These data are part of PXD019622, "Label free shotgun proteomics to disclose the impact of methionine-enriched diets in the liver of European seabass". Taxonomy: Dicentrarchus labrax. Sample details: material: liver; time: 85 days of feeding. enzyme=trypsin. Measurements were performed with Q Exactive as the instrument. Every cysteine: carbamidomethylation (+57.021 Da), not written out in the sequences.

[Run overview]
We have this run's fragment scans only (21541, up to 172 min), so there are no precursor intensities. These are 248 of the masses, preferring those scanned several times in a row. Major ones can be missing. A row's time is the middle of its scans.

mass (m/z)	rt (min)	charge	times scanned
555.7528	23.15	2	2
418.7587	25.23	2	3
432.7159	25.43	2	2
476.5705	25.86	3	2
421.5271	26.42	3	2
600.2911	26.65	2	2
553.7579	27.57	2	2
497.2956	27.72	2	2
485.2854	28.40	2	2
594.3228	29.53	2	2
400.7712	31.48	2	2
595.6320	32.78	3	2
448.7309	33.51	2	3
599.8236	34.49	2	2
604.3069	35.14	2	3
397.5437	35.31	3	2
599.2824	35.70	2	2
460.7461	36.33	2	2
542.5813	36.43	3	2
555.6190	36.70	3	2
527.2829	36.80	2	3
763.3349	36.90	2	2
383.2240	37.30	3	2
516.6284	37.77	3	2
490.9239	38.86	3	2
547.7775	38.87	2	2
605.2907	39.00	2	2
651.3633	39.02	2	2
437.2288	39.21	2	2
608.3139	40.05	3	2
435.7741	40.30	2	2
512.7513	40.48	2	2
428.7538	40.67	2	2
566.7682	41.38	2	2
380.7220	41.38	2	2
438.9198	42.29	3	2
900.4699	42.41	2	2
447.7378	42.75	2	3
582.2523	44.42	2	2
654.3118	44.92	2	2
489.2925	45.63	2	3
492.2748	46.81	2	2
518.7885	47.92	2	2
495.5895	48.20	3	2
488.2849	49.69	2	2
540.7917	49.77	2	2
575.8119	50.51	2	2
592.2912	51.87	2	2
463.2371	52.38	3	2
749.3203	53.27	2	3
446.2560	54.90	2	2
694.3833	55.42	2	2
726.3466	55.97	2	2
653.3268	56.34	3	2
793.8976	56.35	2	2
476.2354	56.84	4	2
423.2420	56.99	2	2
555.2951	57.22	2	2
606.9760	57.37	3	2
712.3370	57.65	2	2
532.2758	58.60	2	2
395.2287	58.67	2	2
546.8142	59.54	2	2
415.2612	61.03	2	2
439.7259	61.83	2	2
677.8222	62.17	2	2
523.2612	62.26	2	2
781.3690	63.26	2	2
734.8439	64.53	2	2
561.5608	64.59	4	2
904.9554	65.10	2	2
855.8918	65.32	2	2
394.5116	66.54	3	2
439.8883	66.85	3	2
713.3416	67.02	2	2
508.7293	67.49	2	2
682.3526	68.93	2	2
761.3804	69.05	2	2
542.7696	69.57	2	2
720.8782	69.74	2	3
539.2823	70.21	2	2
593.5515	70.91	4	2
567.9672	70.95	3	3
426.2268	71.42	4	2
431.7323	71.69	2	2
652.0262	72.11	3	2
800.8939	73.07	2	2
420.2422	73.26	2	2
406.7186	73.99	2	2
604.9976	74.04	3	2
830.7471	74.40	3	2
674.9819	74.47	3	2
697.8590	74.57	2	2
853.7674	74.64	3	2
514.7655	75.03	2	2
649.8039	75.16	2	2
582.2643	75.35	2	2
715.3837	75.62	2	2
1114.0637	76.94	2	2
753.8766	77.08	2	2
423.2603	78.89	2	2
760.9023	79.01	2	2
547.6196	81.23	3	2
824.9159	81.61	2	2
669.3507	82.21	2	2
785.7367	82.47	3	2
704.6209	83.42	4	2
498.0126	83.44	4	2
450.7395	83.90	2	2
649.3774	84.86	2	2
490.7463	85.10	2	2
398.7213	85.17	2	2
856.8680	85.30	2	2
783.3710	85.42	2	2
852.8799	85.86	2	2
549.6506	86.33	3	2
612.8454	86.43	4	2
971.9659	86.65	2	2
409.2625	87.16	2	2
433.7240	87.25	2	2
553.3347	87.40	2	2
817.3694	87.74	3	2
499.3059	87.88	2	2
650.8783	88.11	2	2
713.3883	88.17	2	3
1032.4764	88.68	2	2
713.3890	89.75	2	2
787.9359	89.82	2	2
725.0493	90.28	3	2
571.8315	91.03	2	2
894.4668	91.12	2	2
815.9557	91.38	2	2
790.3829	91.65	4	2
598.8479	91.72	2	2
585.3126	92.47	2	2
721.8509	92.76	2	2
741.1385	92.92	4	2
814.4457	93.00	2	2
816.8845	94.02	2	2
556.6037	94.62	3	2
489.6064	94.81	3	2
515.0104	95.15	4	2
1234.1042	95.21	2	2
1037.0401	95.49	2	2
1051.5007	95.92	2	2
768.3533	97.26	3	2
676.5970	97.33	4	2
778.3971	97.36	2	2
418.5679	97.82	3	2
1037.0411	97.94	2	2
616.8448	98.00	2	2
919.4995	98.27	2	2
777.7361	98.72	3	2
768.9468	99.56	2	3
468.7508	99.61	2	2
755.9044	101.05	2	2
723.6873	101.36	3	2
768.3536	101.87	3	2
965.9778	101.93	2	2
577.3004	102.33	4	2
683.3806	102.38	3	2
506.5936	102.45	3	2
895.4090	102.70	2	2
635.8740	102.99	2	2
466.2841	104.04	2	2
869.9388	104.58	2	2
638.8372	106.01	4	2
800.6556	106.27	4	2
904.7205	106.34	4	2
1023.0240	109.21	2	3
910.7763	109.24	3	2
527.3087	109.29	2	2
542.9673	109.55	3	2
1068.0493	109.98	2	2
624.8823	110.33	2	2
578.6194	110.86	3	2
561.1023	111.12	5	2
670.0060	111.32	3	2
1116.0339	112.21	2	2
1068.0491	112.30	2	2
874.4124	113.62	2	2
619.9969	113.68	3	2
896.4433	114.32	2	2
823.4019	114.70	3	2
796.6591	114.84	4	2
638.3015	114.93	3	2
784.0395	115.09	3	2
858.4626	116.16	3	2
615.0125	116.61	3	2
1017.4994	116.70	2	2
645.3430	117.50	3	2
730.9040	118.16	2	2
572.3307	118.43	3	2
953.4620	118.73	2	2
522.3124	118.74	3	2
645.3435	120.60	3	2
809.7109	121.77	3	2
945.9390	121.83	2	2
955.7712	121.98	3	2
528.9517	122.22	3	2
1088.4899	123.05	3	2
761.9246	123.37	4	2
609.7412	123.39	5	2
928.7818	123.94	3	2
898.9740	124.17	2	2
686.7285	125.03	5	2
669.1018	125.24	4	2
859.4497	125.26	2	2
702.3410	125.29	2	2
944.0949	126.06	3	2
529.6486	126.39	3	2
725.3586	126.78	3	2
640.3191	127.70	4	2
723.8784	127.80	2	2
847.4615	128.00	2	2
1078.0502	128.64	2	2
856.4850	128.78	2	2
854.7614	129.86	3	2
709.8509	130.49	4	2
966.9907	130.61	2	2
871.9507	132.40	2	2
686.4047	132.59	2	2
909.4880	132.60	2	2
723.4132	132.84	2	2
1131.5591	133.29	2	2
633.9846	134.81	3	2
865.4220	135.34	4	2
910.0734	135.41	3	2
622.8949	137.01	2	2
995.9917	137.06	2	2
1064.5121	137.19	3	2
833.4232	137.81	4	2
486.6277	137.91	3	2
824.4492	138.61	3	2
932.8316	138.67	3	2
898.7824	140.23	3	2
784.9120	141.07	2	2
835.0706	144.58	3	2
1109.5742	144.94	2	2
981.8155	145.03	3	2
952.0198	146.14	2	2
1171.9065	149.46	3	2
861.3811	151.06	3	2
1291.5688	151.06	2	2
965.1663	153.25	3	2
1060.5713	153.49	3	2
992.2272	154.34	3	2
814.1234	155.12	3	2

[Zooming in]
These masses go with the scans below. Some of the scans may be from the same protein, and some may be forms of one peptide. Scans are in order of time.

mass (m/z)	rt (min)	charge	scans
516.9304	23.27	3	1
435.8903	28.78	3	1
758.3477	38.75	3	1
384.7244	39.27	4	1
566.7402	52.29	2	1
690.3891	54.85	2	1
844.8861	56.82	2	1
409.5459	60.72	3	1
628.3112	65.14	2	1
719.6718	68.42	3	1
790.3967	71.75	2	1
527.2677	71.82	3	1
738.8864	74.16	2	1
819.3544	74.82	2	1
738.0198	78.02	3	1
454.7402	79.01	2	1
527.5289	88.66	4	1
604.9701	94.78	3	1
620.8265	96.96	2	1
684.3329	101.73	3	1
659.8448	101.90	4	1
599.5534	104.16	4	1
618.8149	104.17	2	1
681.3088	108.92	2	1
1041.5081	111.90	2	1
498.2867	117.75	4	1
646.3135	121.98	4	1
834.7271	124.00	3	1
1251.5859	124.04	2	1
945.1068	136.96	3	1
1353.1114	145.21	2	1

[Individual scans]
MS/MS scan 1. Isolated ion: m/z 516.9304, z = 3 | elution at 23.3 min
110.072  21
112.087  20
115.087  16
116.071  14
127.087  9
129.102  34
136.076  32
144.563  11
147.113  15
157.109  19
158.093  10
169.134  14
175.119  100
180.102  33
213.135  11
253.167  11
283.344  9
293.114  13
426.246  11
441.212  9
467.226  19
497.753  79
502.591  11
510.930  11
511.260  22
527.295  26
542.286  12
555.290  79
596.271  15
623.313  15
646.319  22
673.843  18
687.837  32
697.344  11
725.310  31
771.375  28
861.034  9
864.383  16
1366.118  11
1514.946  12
Matched peaks:
  175.12 y1 +R
  467.23 y3 +YE
  596.27 y4 +E
  725.31 y5 +E
  441.21 y6 2+ +R
  497.75 y7 2+ +I
  646.32 y10 2+ +PAE
  426.25 b4
  555.29 b5 +E
  623.31 b10 2+
  687.84 b11 2+ +E
  157.11 y1-H2O
  158.09 y1-NH3
  864.38 y6-NH3
  527.30 a5
  510.93 p-H2O 3+
  511.26 p-NH3 3+
  293.11 EY internal
  112.09 immonium R-NH3
  136.08 immonium Y
Top hit: RTPAEIREEYER
ID confidence: 0.99
Source protein: DnaJ homolog subfamily C member 11 (dnajc11a, A0A8C4GPD8)

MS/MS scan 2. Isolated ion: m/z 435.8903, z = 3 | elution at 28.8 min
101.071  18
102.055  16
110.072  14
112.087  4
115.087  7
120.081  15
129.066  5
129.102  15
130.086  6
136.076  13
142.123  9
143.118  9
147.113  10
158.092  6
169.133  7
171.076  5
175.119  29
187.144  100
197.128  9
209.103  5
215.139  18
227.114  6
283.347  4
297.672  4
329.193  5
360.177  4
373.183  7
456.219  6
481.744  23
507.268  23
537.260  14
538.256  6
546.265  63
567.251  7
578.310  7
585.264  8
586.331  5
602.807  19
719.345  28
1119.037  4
Matched peaks:
  175.12 y1 +R
  507.27 y4 +FNA
  719.35 y6 +PD
  360.18 y6 2+
  481.74 y8 2+ +SR
  546.27 y9 2+ +E
  602.81 y10 2+ +L
  215.14 b2 +TL
  158.09 y1-NH3
  537.26 y9-H2O 2+
  197.13 b2-H2O
  187.14 a2
  373.18 ESR internal
  456.22 SRPD internal
  102.06 immonium E
  112.09 immonium R-NH3
  120.08 immonium F
Top hit: TLESRPDFNAR
ID confidence: 0.99
Source protein: Plexin b2a, tandem duplicate 1 (LOC127358667, A0A8C4EG40)

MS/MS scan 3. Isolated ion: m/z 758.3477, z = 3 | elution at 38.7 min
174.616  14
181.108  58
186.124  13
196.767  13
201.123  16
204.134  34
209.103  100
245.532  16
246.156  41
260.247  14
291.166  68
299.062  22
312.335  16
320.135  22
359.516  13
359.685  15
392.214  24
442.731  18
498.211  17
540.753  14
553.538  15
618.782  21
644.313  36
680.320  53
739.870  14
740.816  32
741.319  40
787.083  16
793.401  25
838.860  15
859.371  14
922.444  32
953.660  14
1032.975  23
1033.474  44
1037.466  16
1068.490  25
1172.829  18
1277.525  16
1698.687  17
Matched peaks:
  204.13 y2 +GK
  291.17 y3 +S
  392.21 y4 +T
  680.32 y7 +SNS
  793.40 y8 +I
  922.44 y9 +E
  1037.47 y10 +D
  1032.98 y18 2+
  1068.49 y19 2+ +A
  209.10 b2 +HA
  498.21 b8 2+
  618.78 b10 2+ +LQ
  740.82 b12 2+ +DE
  186.12 y2-H2O
  320.14 b3-H2O
  181.11 a2
  201.12 IS internal
  741.32 b12 2+ isotope
  1033.47 y18 2+ isotope
Top hit: HAEQERDELQDEISNSTSGK
ID confidence: 0.99
Source protein: Myosin-10 (LOC127356306, A0A8C4I0B1)

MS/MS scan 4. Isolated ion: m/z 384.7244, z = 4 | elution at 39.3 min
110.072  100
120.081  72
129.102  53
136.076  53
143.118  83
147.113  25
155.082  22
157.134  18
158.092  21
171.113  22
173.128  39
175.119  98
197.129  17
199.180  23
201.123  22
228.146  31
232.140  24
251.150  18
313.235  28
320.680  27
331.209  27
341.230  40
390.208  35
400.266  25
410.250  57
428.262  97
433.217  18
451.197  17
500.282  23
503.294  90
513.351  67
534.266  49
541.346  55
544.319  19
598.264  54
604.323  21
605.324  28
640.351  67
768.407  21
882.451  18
Matched peaks:
  175.12 y1 +R
  390.21 y3 +NT
  503.29 y4 +L
  640.35 y5 +H
  320.68 y5 2+
  768.41 y6 +Q
  882.45 y7 +N
  228.15 b2 +RA
  341.23 b3 +L
  428.26 b4 +S
  541.35 b5 +L
  158.09 y1-NH3
  433.22 y7-NH3 2+
  410.25 b4-H2O
  313.24 a3
  400.27 a4
  513.35 a5
  173.13 LS-CO internal
  201.12 LS internal
  251.15 HL internal
  110.07 immonium H
Top hit: RALSLLNQHLNTR
ID confidence: 0.99
Source protein: Eukaryotic translation elongation factor 1 gamma (eef1g, A0A8C4F435)

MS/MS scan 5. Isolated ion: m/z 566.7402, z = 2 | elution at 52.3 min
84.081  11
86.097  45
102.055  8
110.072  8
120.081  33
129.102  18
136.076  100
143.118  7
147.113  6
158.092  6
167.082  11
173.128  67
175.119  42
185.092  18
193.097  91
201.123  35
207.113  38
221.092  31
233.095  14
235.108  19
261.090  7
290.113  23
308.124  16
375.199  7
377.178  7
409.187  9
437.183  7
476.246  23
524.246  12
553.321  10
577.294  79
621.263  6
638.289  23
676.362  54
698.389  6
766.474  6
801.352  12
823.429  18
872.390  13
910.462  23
Matched peaks:
  175.12 y1 +R
  377.18 y3 +SD
  524.25 y4 +F
  638.29 y5 +N
  801.35 y6 +Y
  872.39 y7 +A
  261.09 b2 +EM
  158.09 y1-NH3
  621.26 y5-NH3
  102.06 a1
  233.10 a2
  120.08 immonium F
  136.08 immonium Y
Top hit: EMAYNFSDR
ID confidence: 0.99
Source protein: Adenylosuccinate lyase (adsl, A0A8P4KE20)
Apparently also in the isolation window: GYSFVTTAER [z=2] - b2 221.09, b3 308.12, y3 375.20, y4 476.25, y5 577.29, y6 676.36, y7 823.43, y8 910.46

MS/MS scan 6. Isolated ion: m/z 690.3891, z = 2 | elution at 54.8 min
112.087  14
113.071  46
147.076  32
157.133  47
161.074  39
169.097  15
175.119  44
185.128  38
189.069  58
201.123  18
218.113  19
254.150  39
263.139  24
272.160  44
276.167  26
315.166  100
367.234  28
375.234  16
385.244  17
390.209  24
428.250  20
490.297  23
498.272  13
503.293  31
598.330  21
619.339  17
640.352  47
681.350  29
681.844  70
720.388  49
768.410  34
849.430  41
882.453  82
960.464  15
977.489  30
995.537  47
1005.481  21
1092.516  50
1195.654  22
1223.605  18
Against scan 4, the neutral mass is about 156.10 Da lighter. The peaks in common include that scan's y1, y3, y4, y5, y6 and y7. Moved by the same mass: that scan's b3 to 185.13 (b2 here), b4 to 272.16 (b3 here), b5 to 385.24 (b4 here).
Matched peaks:
  175.12 y1 +R
  276.17 y2 +T
  390.21 y3 +N
  503.29 y4 +L
  640.35 y5 +H
  768.41 y6 +Q
  882.45 y7 +N
  995.54 y8 +L
  498.27 y8 2+
  1195.65 y10 +SL
  598.33 y10 2+
  185.13 b2 +AL
  272.16 b3 +S
  385.24 b4 +L
  254.15 b3-H2O
  367.23 b4-H2O
  157.13 a2
  201.12 LS internal
  428.25 SLLN internal
  112.09 immonium R-NH3
Top hit: ALSLLNQHLNTR
ID confidence: 0.99
Source protein: Eukaryotic translation elongation factor 1 gamma (eef1g, A0A8C4F435)

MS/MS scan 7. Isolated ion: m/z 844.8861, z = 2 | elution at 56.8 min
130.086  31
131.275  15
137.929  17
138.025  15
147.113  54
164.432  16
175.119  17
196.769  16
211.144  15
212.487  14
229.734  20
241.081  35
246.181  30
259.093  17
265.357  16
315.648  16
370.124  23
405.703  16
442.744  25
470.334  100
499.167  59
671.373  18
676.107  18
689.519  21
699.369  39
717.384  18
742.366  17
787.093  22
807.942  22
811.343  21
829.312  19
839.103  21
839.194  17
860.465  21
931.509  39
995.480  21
Matched peaks:
  147.11 y1 +K
  246.18 y2 +V
  860.47 y7
  931.51 y8 +A
  241.08 b2 +(-17.03)-QE
  370.12 b3 +E
  499.17 b4 +E
  130.09 y1-NH3
Top hit: (-17.03)-QEEEMQAKDEELVK
ID confidence: 0.99
Source protein: Myosin-10 (LOC127356306, A0A8C4I0B1)

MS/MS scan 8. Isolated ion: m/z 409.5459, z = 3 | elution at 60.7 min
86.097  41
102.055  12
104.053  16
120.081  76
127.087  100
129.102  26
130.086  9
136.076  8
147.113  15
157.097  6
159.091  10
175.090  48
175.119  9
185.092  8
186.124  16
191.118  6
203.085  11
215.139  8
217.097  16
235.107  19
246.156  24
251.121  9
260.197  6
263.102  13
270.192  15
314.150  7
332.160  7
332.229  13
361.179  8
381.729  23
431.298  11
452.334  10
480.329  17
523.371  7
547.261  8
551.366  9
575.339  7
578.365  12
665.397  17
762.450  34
Matched peaks: no ion series assigned
Top hit: no peptide assigned

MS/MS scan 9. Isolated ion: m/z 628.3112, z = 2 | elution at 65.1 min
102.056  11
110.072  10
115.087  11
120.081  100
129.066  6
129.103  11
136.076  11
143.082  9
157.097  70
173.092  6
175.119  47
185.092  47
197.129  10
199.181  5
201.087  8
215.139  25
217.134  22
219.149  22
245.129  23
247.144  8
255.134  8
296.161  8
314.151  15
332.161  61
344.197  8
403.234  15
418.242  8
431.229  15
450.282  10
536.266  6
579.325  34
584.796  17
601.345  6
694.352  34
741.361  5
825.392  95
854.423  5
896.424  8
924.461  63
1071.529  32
Matched peaks:
  175.12 y1 +R
  450.28 y3 +FK
  579.33 y4 +E
  694.35 y5 +D
  825.39 y6 +M
  924.46 y7 +V
  1071.53 y8 +F
  536.27 y8 2+
  584.80 y9 2+ +P
  185.09 b2 +SP
  332.16 b3 +F
  431.23 b4 +V
  314.15 b3-H2O
  157.10 a2
  403.23 a4
  217.13 PF-CO internal
  219.15 FV-CO internal
  245.13 PF internal
  247.14 FV internal
  344.20 PFV internal
  102.06 immonium E
  120.08 immonium F
Top hit: SPFVMDEFKR
ID confidence: 0.99
Source protein: Eukaryotic translation elongation factor 1 gamma (eef1g, A0A8C4F435)

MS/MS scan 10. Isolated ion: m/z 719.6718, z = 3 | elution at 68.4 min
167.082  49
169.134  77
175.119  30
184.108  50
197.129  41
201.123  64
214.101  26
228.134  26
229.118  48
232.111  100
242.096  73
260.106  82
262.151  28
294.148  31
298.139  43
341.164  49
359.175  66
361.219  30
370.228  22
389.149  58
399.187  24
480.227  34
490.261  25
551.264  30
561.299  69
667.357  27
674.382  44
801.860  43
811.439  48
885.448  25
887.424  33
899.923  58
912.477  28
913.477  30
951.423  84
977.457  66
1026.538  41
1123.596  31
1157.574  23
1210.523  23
Matched peaks:
  175.12 y1 +R
  262.15 y2 +S
  361.22 y3 +V
  490.26 y4 +E
  561.30 y5 +A
  674.38 y6 +L
  811.44 y7 +H
  1026.54 y9 +NT
  1157.57 y10 +M
  801.86 y14 2+
  899.92 y16 2+ +PV
  260.11 b2 +QM
  359.18 b3 +V
  242.10 b2-H2O
  341.16 b3-H2O
  232.11 a2
  169.13 VP-CO internal
  197.13 VP internal
  201.12 EV-CO internal
  229.12 EV internal
  399.19 PVSD internal
Top hit: QMVPVSDQDMNTHLAEVSR
ID confidence: 0.99
Source protein: Plexin b2a, tandem duplicate 1 (LOC127358667, A0A8C4EG40)

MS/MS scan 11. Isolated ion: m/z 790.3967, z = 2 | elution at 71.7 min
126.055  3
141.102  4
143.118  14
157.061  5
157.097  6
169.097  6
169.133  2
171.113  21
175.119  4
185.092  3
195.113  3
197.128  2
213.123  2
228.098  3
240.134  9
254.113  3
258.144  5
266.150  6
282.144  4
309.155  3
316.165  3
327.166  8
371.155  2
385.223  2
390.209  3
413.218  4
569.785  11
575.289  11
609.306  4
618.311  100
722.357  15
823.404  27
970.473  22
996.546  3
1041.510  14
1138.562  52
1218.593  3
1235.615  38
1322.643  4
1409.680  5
Matched peaks:
  175.12 y1 +R
  390.21 y3 +TN
  575.29 y5 +GQ
  722.36 y6 +F
  823.40 y7 +T
  970.47 y8 +F
  1041.51 y9 +A
  1138.56 y10 +P
  569.79 y10 2+
  1235.62 y11 +P
  618.31 y11 2+
  1322.64 y12 +S
  1409.68 y13 +S
  171.11 b2 +VA
  258.14 b3 +S
  1218.59 y11-NH3
  609.31 y11-H2O 2+
  240.13 b3-H2O
  327.17 b4-H2O
  143.12 a2
  141.10 PA-CO internal
  157.10 SP-CO internal
  169.10 PA internal
  185.09 SP internal
  195.11 PP internal
  266.15 PPA internal
  282.14 SPP internal
  316.17 PAF internal
  413.22 PPAF internal
Top hit: VASSPPAFTFGQTNR
ID confidence: 0.99
Source protein: Eukaryotic translation elongation factor 1 gamma (eef1g, A0A8C4F435)

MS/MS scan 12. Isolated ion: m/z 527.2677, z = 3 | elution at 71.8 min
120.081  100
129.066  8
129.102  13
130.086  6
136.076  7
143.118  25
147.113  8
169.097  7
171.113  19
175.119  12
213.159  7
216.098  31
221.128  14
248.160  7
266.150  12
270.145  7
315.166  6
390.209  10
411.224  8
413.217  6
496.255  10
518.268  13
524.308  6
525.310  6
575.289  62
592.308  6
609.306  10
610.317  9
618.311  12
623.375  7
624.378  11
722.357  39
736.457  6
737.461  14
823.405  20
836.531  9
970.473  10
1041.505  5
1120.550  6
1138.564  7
Same neutral mass as scan 11, at another charge and at about the same time. Recurring here: that scan's y3, y5, y6, y7, y8, y9, y10 and y11 2+.
Matched peaks:
  175.12 y1 +R
  390.21 y3 +TN
  518.27 y4 +Q
  575.29 y5 +G
  722.36 y6 +F
  823.41 y7 +T
  970.47 y8 +F
  1041.51 y9 +A
  1138.56 y10 +P
  618.31 y11 2+ +P
  171.11 b2 +VA
  610.32 b7
  1120.55 y10-H2O
  609.31 y11-H2O 2+
  592.31 b7-H2O
  143.12 a2
  169.10 PA internal
  266.15 PPA internal
  413.22 PPAF internal
  120.08 immonium F
Top hit: VASSPPAFTFGQTNR
ID confidence: 0.99
Source protein: Eukaryotic translation elongation factor 1 gamma (eef1g, A0A8C4F435)
Apparently also in the isolation window: TNVLVLYTK [z=2] - y1 147.11, b2 216.10, y2 248.16, b3 315.17, y3 411.22, y4 524.31, y5 623.38, y6 736.46

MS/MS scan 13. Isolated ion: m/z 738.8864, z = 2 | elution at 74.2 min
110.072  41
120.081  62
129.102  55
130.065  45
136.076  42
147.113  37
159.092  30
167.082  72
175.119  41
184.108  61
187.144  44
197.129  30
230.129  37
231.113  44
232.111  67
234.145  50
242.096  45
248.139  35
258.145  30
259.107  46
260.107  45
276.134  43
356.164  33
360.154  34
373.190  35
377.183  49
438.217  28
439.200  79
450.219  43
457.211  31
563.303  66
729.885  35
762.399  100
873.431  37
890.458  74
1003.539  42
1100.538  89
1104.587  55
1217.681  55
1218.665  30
Matched peaks:
  147.11 y1 +K
  234.15 y2 +S
  450.22 y4 +SE
  563.30 y5 +L
  762.40 y7 +AQ
  890.46 y8 +Q
  1003.54 y9 +L
  1104.59 y10 +T
  1217.68 y11 +L
  260.11 b2 +QM
  373.19 b3 +L
  129.10 y1-H2O
  873.43 y8-NH3
  242.10 b2-H2O
  356.16 b3-NH3
  457.21 b4-NH3
  232.11 a2
  729.89 p-H2O 2+
Top hit: QMLTLQAQLSESK
ID confidence: 0.90
Source protein: Myosin-10 (LOC127356306, A0A8C4I0B1)

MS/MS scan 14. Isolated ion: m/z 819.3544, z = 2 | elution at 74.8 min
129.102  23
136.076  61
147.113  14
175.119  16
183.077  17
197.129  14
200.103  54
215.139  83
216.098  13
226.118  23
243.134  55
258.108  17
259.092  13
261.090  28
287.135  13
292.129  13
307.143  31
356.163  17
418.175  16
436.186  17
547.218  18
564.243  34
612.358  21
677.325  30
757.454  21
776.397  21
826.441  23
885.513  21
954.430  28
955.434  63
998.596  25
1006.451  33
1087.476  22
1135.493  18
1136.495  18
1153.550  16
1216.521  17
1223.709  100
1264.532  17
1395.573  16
Matched peaks:
  147.11 y1 +K
  307.14 y2 +C
  436.19 y3 +E
  564.24 y4 +Q
  677.33 y5 +L
  776.40 y6 +V
  1006.45 y8 +DD
  1135.49 y9 +E
  1264.53 y10 +E
  1395.57 y11 +M
  243.13 b2 +EL
  129.10 y1-H2O
  418.18 y3-H2O
  547.22 y4-NH3
  356.16 b3-H2O
  215.14 a2
  1136.50 y9 isotope
Top hit: ELMEEDDVLQECK
ID confidence: 0.99
Source protein: Protein phosphatase 6 regulatory subunit 2 (ppp6r2a, A0A8P4KSE6)

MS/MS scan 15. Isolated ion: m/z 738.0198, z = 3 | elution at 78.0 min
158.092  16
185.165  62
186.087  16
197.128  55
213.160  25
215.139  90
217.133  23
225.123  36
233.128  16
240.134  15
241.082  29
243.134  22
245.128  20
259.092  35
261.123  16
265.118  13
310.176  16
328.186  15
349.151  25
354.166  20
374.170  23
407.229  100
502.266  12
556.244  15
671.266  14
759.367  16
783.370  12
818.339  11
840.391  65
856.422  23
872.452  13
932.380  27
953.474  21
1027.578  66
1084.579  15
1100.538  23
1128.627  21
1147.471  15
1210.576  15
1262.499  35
Matched peaks:
  310.18 y2 +YK
  407.23 y3 +P
  783.37 y7
  840.39 y8 +G
  953.47 y9 +I
  1210.58 y11 +EQ
  856.42 y15 2+
  243.13 b2 +EI
  261.12 y4-NH3 2+
  225.12 b2-H2O
  354.17 b3-H2O
  215.14 a2
  374.17 EPF internal
  502.27 PFEK internal
  759.37 PFEKEQ internal
Top hit: EIEEPFEKEQIGSSAMPYK
ID confidence: 0.90
Source protein: Adenylosuccinate lyase (adsl, A0A8P4KE20)
Apparently also in the isolation window: LVDSQNFDDYMK [z=2] - b2 213.16, b3 328.19, y4 556.24, y5 671.27, y6 818.34, y7 932.38, y9 1147.47, y10 1262.50

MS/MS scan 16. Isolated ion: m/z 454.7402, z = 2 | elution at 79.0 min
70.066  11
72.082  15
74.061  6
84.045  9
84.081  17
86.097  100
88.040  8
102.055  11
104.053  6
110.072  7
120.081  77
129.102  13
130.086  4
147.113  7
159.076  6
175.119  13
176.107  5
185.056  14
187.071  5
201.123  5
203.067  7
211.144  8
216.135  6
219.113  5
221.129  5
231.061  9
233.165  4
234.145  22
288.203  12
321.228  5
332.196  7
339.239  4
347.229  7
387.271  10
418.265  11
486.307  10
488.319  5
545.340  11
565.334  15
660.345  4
Matched peaks:
  147.11 y1 +K
  234.15 y2 +S
  347.23 y3 +I
  418.27 y4 +A
  565.33 y5 +F
  231.06 b2 +DD
  129.10 y1-H2O
  130.09 y1-NH3
  216.14 y2-H2O
  201.12 y4-NH3 2+
  88.04 a1
  203.07 a2
  219.11 FA internal
  332.20 IFA internal
  84.08 immonium K-NH3
  86.10 immonium L/I
  120.08 immonium F
Top hit: DDIFAISK
ID confidence: 0.99
Source protein: Myosin-10 (LOC127356306, A0A8C4I0B1)
Apparently also in the isolation window: KPLFFGEGTVLR [z=3] - y1 175.12, y2 288.20, b3 339.24, y3 387.27, b4 486.31, y4 488.32, y5 545.34

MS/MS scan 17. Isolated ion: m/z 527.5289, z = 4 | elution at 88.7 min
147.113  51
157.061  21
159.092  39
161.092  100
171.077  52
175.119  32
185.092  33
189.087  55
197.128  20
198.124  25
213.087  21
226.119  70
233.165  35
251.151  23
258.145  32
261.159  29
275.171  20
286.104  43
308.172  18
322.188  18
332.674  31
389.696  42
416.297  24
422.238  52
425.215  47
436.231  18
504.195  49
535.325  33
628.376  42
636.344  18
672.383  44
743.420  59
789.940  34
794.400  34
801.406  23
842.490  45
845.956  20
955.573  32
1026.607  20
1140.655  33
Matched peaks:
  147.11 y1 +K
  275.17 y2 +Q
  422.24 y3 +F
  535.33 y4 +L
  672.38 y5 +H
  743.42 y6 +A
  842.49 y7 +V
  955.57 y8 +L
  1026.61 y9 +A
  1140.66 y10 +N
  789.94 y14 2+
  189.09 b2 +TS
  258.15 y2-NH3
  171.08 b2-H2O
  286.10 b3-H2O
  161.09 a2
  185.09 DP-CO internal
  198.12 PQ-CO internal
  213.09 DP internal
  226.12 PQ internal
  233.17 LF-CO internal
  251.15 IH internal
  261.16 LF internal
  308.17 VAH internal
  322.19 AHL internal
  436.23 IHNA internal
Top hit: TSDPQTSIHNALVAHLFQK
ID confidence: 0.99
Source protein: Protein phosphatase 6 regulatory subunit 2 (ppp6r2a, A0A8P4KSE6)

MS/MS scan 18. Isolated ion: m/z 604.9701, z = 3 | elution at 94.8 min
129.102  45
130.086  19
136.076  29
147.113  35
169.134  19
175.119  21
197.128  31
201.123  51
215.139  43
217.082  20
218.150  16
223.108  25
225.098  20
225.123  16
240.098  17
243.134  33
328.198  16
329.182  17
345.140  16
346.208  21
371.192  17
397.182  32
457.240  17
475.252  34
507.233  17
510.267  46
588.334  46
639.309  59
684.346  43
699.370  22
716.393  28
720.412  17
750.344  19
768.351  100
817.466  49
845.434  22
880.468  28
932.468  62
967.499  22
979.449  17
Matched peaks:
  147.11 y1 +K
  218.15 y2 +A
  346.21 y3 +Q
  475.25 y4 +E
  588.33 y5 +L
  716.39 y6 +Q
  845.43 y7 +E
  932.47 y8 +S
  225.10 b2 +HS
  397.18 b4 +TA
  510.27 b5 +L
  639.31 b6 +E
  768.35 b7 +E
  129.10 y1-H2O
  130.09 y1-NH3
  201.12 y2-NH3
  328.20 y3-H2O
  329.18 y3-NH3
  457.24 y4-H2O
  699.37 y6-NH3
  750.34 b7-H2O
  215.14 LE-CO internal
  217.08 SE internal
  225.12 LE-H2O internal
  243.13 LE internal
  345.14 SEQ internal
  371.19 EQL internal
Top hit: HSTALEELSEQLEQAK
ID confidence: 0.99
Source protein: Myosin-10 (LOC127356306, A0A8C4I0B1)

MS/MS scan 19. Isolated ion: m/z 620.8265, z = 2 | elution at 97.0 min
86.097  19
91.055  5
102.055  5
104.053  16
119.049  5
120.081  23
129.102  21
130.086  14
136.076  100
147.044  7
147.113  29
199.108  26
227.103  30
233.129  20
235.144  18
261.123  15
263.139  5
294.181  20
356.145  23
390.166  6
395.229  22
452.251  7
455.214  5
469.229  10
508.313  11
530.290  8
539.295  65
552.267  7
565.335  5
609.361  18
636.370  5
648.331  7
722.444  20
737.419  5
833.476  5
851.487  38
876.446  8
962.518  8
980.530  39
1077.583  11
Matched peaks:
  147.11 y1 +K
  294.18 y2 +F
  395.23 y3 +T
  508.31 y4 +L
  609.36 y5 +T
  722.44 y6 +L
  851.49 y7 +E
  980.53 y8 +E
  1077.58 y9 +P
  539.30 y9 2+
  261.12 b2 +YP
  390.17 b3 +E
  129.10 y1-H2O
  130.09 y1-NH3
  833.48 y7-H2O
  962.52 y8-H2O
  530.29 y9-H2O 2+
  233.13 a2
  199.11 PE-CO internal
  227.10 PE internal
  356.15 PEE internal
  469.23 PEEL internal
  86.10 immonium L/I
  102.06 immonium E
  120.08 immonium F
  136.08 immonium Y
Top hit: YPEELTLTFK
ID confidence: 0.99
Source protein: Eukaryotic translation elongation factor 1 gamma (eef1g, A0A8C4F435)

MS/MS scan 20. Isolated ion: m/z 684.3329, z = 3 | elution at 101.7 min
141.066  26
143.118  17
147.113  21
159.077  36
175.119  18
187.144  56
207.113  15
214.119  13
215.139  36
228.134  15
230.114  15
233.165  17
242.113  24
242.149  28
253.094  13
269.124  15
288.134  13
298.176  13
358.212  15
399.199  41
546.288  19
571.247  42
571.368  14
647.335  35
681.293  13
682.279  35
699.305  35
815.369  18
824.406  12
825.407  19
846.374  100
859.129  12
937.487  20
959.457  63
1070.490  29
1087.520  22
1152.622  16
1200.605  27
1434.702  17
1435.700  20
Matched peaks:
  147.11 y1 +K
  399.20 y3 +HD
  571.25 y5 +GD
  699.31 y6 +Q
  846.37 y7 +F
  959.46 y8 +L
  1087.52 y9 +Q
  1200.61 y10 +L
  1434.70 y12 +SF
  159.08 b2 +GT
  681.29 y6-H2O
  682.28 y6-NH3
  1070.49 y9-NH3
  141.07 b2-H2O
  242.11 b3-H2O
  230.11 TQ internal
  242.15 LQ internal
  253.09 DH internal
  1435.70 y12 isotope
Top hit: GTTGTQASFLQLFQGDHDK
ID confidence: 0.99
Source protein: Adenylosuccinate lyase (adsl, A0A8P4KE20)

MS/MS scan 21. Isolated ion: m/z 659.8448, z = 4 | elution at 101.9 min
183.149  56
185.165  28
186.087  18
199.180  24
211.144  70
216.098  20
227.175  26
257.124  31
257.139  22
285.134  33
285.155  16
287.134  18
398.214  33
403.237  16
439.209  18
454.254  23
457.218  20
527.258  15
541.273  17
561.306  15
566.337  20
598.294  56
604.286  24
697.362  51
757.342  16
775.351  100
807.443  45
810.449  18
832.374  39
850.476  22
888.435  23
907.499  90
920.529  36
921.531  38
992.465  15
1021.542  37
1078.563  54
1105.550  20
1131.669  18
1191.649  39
Matched peaks: no ion series assigned
Top hit: unassigned

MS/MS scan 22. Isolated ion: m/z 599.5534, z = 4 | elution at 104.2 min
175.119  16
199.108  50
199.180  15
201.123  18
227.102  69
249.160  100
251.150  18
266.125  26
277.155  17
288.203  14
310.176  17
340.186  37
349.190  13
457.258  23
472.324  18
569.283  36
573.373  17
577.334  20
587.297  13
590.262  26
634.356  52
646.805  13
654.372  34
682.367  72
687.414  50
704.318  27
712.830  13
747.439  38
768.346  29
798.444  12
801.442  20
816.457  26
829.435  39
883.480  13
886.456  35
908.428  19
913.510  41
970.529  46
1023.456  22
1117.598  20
Matched peaks:
  310.18 y2 +YK
  577.33 y5 +PGL
  634.36 y6 +G
  747.44 y7 +L
  266.13 b2 +HQ
  590.26 b10 2+
  646.81 b11 2+ +L
  704.32 b12 2+ +D
  768.35 b13 2+ +Q
Top hit: HQYAQEHGLDLDQLLGPGLYK
ID confidence: 0.90
Source protein: Phosphomevalonate kinase (pmvk, A0A8P4K7H6)

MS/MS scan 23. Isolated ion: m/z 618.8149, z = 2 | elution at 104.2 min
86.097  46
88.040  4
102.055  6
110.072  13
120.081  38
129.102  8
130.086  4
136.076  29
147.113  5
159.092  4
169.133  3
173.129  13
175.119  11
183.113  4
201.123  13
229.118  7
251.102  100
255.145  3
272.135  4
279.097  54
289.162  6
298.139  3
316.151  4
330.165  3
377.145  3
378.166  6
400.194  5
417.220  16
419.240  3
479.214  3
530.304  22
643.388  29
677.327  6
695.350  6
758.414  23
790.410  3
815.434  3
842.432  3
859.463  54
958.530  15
Matched peaks:
  175.12 y1 +R
  289.16 y2 +N
  417.22 y3 +Q
  530.30 y4 +I
  643.39 y5 +L
  758.41 y6 +D
  859.46 y7 +T
  958.53 y8 +V
  279.10 b2 +DY
  378.17 b3 +V
  479.21 b4 +T
  272.14 y2-NH3
  400.19 y3-NH3
  842.43 y7-NH3
  88.04 a1
  251.10 a2
  173.13 VT-CO internal
  183.11 VT-H2O internal
  201.12 VT internal
  229.12 DL internal
  298.14 VTD-H2O internal
  316.15 VTD internal
  330.17 TDL internal
  86.10 immonium L/I
  136.08 immonium Y
Top hit: DYVTDLIQNR
ID confidence: 0.99
Source protein: Phosphomevalonate kinase (pmvk, A0A8P4K7H6)

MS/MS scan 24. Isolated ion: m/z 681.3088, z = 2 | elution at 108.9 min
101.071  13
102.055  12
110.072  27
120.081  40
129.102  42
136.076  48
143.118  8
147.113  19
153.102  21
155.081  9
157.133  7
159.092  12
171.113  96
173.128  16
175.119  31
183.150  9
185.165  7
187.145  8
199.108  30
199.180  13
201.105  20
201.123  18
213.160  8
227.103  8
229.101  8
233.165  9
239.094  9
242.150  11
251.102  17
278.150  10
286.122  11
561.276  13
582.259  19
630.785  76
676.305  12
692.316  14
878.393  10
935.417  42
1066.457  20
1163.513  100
Matched peaks:
  175.12 y1 +R
  561.28 y4 +AWE
  692.32 y5 +M
  878.39 y6 +W
  935.42 y7 +G
  1066.46 y8 +M
  1163.51 y9 +P
  582.26 y9 2+
  630.79 y10 2+ +P
  199.11 b2 +TP
  278.15 b3-H2O
  171.11 a2
  201.11 PM-CO internal
  229.10 PM internal
  286.12 PMG internal
  102.06 immonium E
  159.09 immonium W
Top hit: TPPMGWMAWER
ID confidence: 0.99
Source protein: Alpha-galactosidase (LOC127367454, A0A8C4HQQ1)

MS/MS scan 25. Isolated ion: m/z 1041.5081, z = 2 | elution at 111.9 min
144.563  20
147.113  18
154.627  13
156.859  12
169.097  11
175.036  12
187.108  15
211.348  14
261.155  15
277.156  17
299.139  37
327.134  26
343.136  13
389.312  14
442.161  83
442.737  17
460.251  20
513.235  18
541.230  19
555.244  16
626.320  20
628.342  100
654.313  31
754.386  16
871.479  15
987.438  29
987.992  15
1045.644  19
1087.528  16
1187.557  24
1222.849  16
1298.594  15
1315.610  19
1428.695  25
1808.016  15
Matched peaks:
  147.11 y1 +K
  261.16 y2 +N
  460.25 y4 +AQ
  628.34 y6 +PA
  987.44 y9 +DED
  1187.56 y11 +SL
  1315.61 y12 +Q
  1428.70 y13 +I
  327.13 b2 +YY
  442.16 b3 +D
  541.23 b4 +V
  654.31 b5 +I
  1298.59 y12-NH3
  299.14 a2
  513.24 a4
  626.32 a5
  169.10 PA internal
Top hit: YYDVIIQSLDEDPAAQNK
ID confidence: 0.99
Source protein: Plexin b2a, tandem duplicate 1 (LOC127358667, A0A8C4EG40)

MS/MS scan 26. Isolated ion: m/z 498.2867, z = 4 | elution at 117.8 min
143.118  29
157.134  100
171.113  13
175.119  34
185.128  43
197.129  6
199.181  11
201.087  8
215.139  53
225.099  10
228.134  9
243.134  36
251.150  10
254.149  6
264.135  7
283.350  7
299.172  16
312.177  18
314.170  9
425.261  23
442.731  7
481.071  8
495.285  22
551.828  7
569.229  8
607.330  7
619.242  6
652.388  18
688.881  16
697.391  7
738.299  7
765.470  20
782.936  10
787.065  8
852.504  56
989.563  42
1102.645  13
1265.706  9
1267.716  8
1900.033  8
Matched peaks:
  175.12 y1 +R
  312.18 y2 +H
  425.26 y3 +I
  652.39 y5 +NI
  765.47 y6 +L
  852.50 y7 +S
  989.56 y8 +H
  495.29 y8 2+
  1102.65 y9 +L
  551.83 y9 2+
  1265.71 y10 +Y
  697.39 y11 2+ +Q
  185.13 b2 +AL
  688.88 y11-NH3 2+
  157.13 a2
  143.12 AV-CO internal
  171.11 AV internal
  201.09 EA internal
  215.14 LE-CO internal
  225.10 HS internal
  228.13 VQ internal
  243.13 LE internal
  251.15 LH internal
  299.17 AVQ internal
  314.17 LEA internal
Top hit: ALLEAVQYLHSLNIIHR
ID confidence: 0.99
Source protein: phosphorylase kinase (PHKG2, E6ZGV3)

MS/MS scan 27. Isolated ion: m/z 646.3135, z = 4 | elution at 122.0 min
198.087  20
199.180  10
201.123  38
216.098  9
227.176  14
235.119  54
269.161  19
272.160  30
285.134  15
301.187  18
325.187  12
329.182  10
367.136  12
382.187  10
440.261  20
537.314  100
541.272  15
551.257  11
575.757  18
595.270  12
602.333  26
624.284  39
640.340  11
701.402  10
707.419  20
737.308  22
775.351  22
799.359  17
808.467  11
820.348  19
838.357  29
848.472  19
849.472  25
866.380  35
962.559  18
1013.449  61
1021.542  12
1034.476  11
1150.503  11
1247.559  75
Matched peaks:
  551.26 y4
  866.38 y6 +WE
  1013.45 y7 +F
  1150.50 y8 +H
  575.76 y8 2+
  1247.56 y9 +P
  624.28 y9 2+
  737.31 b6
  838.36 b7 +T
  820.35 b7-H2O
  1034.48 b9-H2O
  272.16 TVA internal
  382.19 PHF internal
Top hit: KYSNEDTLTVAIPHFWENFDR
ID confidence: 0.90
Source protein: Eukaryotic translation elongation factor 1 gamma (eef1g, A0A8C4F435)

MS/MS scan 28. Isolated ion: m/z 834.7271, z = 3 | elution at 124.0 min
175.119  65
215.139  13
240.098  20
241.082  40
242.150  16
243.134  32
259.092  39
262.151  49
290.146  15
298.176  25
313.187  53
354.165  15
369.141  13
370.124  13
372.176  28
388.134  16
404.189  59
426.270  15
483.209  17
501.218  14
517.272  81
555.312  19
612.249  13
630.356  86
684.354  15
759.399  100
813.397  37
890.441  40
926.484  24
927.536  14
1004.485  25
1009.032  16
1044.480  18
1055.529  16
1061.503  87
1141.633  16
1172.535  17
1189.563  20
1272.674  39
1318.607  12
Matched peaks:
  175.12 y1 +R
  290.15 y2 +D
  404.19 y3 +N
  517.27 y4 +L
  630.36 y5 +L
  759.40 y6 +E
  890.44 y7 +M
  1004.49 y8 +N
  1061.50 y9 +G
  1189.56 y10 +Q
  1318.61 y11 +E
  313.19 b3 +IAQ
  426.27 b4 +L
  555.31 b5 +E
  684.35 b6 +E
  813.40 b7 +E
  926.48 b8 +L
  1055.53 b9 +E
  1044.48 y9-NH3
  1172.54 y10-NH3
  215.14 LE-CO internal
  241.08 EE-H2O internal
  242.15 QL internal
  243.13 LE internal
  259.09 EE internal
  354.17 LEE-H2O internal
  370.12 EEE-H2O internal
  372.18 LEE internal
  388.13 EEE internal
  501.22 LEEE internal
Top hit: IAQLEEELEEEQGNMELLNDR
ID confidence: 0.99
Source protein: Myosin-10 (LOC127356306, A0A8C4I0B1)

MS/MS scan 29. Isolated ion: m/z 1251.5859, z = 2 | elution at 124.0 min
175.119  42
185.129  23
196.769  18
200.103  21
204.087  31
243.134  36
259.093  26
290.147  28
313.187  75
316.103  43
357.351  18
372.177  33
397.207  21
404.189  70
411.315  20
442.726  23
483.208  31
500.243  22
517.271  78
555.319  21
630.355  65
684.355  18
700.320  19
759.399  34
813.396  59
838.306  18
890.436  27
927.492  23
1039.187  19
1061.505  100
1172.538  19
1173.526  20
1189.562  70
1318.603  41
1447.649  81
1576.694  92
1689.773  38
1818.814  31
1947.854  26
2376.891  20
Same neutral mass as scan 28, at another charge and at about the same time. Recurring here: that scan's y3, y4, y5, y6, y7, y9, y10 and y11.
Matched peaks:
  175.12 y1 +R
  290.15 y2 +D
  404.19 y3 +N
  517.27 y4 +L
  630.36 y5 +L
  759.40 y6 +E
  890.44 y7 +M
  1061.51 y9 +GN
  1189.56 y10 +Q
  1318.60 y11 +E
  1447.65 y12 +E
  1576.69 y13 +E
  1689.77 y14 +L
  1818.81 y15 +E
  1947.85 y16 +E
  185.13 b2 +IA
  313.19 b3 +Q
  555.32 b5 +LE
  684.36 b6 +E
  813.40 b7 +E
  500.24 y4-NH3
  1172.54 y10-NH3
  200.10 AQ internal
  243.13 LE internal
  259.09 EE internal
  372.18 LEE internal
Top hit: IAQLEEELEEEQGNMELLNDR
ID confidence: 0.99
Source protein: Myosin-10 (LOC127356306, A0A8C4I0B1)

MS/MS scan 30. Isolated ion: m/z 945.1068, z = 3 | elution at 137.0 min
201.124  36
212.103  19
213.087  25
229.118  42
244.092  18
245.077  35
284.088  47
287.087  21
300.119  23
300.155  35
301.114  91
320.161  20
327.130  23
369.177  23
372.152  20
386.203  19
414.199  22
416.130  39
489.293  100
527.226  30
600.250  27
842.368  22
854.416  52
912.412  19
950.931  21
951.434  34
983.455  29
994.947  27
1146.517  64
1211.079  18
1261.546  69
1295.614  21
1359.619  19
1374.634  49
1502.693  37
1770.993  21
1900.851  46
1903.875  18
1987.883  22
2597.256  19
Matched peaks:
  489.29 y3 +WRK
  854.42 y6 +SYD
  983.46 y7 +E
  1146.52 y8 +Y
  1261.55 y9 +D
  1374.63 y10 +I
  1502.69 y11 +Q
  1900.85 y14 +PDW
  950.93 y14 2+
  1987.88 y15 +S
  301.11 b3 +GQD
  414.20 b4 +L
  284.09 b3-NH3
  386.20 a4
  201.12 LS internal
  213.09 PD internal
  229.12 DL internal
  244.09 QD internal
  300.12 SPD internal
  300.16 DLA internal
  320.16 AFT internal
  527.23 PDWQ internal
  951.43 y14 2+ isotope
Top hit: GQDLAFTLSPDWQIDYESYDWRK
ID confidence: 0.99
Source protein: Eukaryotic translation elongation factor 1 gamma (eef1g, A0A8C4F435)

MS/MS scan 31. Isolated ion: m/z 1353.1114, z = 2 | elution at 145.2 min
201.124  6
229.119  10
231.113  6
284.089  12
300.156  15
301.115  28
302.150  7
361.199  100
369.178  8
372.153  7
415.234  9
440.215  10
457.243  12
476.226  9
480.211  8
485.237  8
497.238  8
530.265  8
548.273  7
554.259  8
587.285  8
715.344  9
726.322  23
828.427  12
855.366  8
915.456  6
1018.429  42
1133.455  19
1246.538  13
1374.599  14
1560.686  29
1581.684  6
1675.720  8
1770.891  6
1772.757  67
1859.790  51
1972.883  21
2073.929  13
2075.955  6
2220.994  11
Compared with scan 30, this peptide measures about 128.09 Da lighter. Recurring here: that scan's b3. Shifted by that mass: scan 30's y3 to 361.20 (y2 here), y6 to 726.32 (y5 here), y7 to 855.37 (y6 here), y8 to 1018.43 (y7 here), y9 to 1133.46 (y8 here).
Matched peaks:
  361.20 y2 +WR
  476.23 y3 +D
  726.32 y5 +SY
  855.37 y6 +E
  1018.43 y7 +Y
  1133.46 y8 +D
  1246.54 y9 +I
  1374.60 y10 +Q
  1560.69 y11 +W
  1675.72 y12 +D
  1772.76 y13 +P
  1859.79 y14 +S
  1972.88 y15 +L
  2073.93 y16 +T
  2220.99 y17 +F
  301.12 b3 +GQD
  485.24 b5 +LA
  284.09 b3-NH3
  715.34 b7-H2O
  828.43 b8-H2O
  915.46 b9-H2O
  457.24 a5
  201.12 LS internal
  229.12 DL internal
  300.16 DLA internal
Top hit: GQDLAFTLSPDWQIDYESYDWR
ID confidence: 0.98
Source protein: Eukaryotic translation elongation factor 1 gamma (eef1g, A0A8C4F435)

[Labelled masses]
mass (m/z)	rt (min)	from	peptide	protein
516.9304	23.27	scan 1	RTPAEIREEYER	dnajc11a
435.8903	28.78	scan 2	TLESRPDFNAR	Plexin b2a, tandem duplicate 1 (A0A8C4EG40)
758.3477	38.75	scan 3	HAEQERDELQDEISNSTSGK	Myosin-10 (A0A8C4I0B1)
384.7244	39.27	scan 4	RALSLLNQHLNTR	eef1g
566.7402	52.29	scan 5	EMAYNFSDR	adsl
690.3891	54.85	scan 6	ALSLLNQHLNTR	eef1g
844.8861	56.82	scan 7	(-17.03)-QEEEMQAKDEELVK	Myosin-10 (A0A8C4I0B1)
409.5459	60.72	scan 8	unknown	-
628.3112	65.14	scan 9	SPFVMDEFKR	eef1g
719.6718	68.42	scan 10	QMVPVSDQDMNTHLAEVSR	Plexin b2a, tandem duplicate 1 (A0A8C4EG40)
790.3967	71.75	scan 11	VASSPPAFTFGQTNR	eef1g
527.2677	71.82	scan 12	VASSPPAFTFGQTNR	eef1g
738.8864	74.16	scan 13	QMLTLQAQLSESK	Myosin-10 (A0A8C4I0B1)
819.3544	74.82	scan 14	ELMEEDDVLQECK	ppp6r2a
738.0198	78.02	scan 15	EIEEPFEKEQIGSSAMPYK	adsl
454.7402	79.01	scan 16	DDIFAISK	Myosin-10 (A0A8C4I0B1)
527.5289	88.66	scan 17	TSDPQTSIHNALVAHLFQK	ppp6r2a
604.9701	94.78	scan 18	HSTALEELSEQLEQAK	Myosin-10 (A0A8C4I0B1)
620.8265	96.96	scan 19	YPEELTLTFK	eef1g
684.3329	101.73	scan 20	GTTGTQASFLQLFQGDHDK	adsl
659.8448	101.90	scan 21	unknown	-
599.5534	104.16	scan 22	HQYAQEHGLDLDQLLGPGLYK	pmvk
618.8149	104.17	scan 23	DYVTDLIQNR	pmvk
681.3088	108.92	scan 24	TPPMGWMAWER	Alpha-galactosidase (A0A8C4HQQ1)
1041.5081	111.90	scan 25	YYDVIIQSLDEDPAAQNK	Plexin b2a, tandem duplicate 1 (A0A8C4EG40)
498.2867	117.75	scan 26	ALLEAVQYLHSLNIIHR	PHKG2
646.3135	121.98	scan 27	KYSNEDTLTVAIPHFWENFDR	eef1g
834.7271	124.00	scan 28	IAQLEEELEEEQGNMELLNDR	Myosin-10 (A0A8C4I0B1)
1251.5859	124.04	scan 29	IAQLEEELEEEQGNMELLNDR	Myosin-10 (A0A8C4I0B1)
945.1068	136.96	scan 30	GQDLAFTLSPDWQIDYESYDWRK	eef1g
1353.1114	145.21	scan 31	GQDLAFTLSPDWQIDYESYDWR	eef1g

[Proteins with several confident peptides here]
- Scans 2, 10 and 25: 3 peptides of Plexin b2a, tandem duplicate 1 (LOC127358667, A0A8C4EG40). These scans cover residues 1364-1374, 1788-1806 and 1828-1845 of its 1865 residues.
- Scans 3, 7, 13, 16, 18, 28 and 29: 6 peptides of Myosin-10 (LOC127356306, A0A8C4I0B1). These scans cover residues 881-894, 1232-1247, 1396-1408, 1700-1707, 1736-1755 and 1769-1789 of its 2011 residues.
- Scans 4, 6, 9, 11, 12, 19, 27, 30 and 31: 8 peptides of Eukaryotic translation elongation factor 1 gamma (eef1g, A0A8C4F435). These scans cover residues 31-45, 137-149, 289-319, 331-340 and 382-404 of its 440 residues.
- Scans 5, 15 and 20: 3 peptides of Adenylosuccinate lyase (adsl, A0A8P4KE20). These scans cover residues 50-58, 225-243 and 302-320 of its 509 residues.
- Scans 14 and 17: 2 peptides of Protein phosphatase 6 regulatory subunit 2 (ppp6r2a, A0A8P4KSE6). These scans cover residues 26-38 and 438-456 of its 897 residues.
- Scans 22 and 23: 2 peptides of Phosphomevalonate kinase (pmvk, A0A8P4K7H6). These scans cover residues 23-32 and 49-69 of its 195 residues.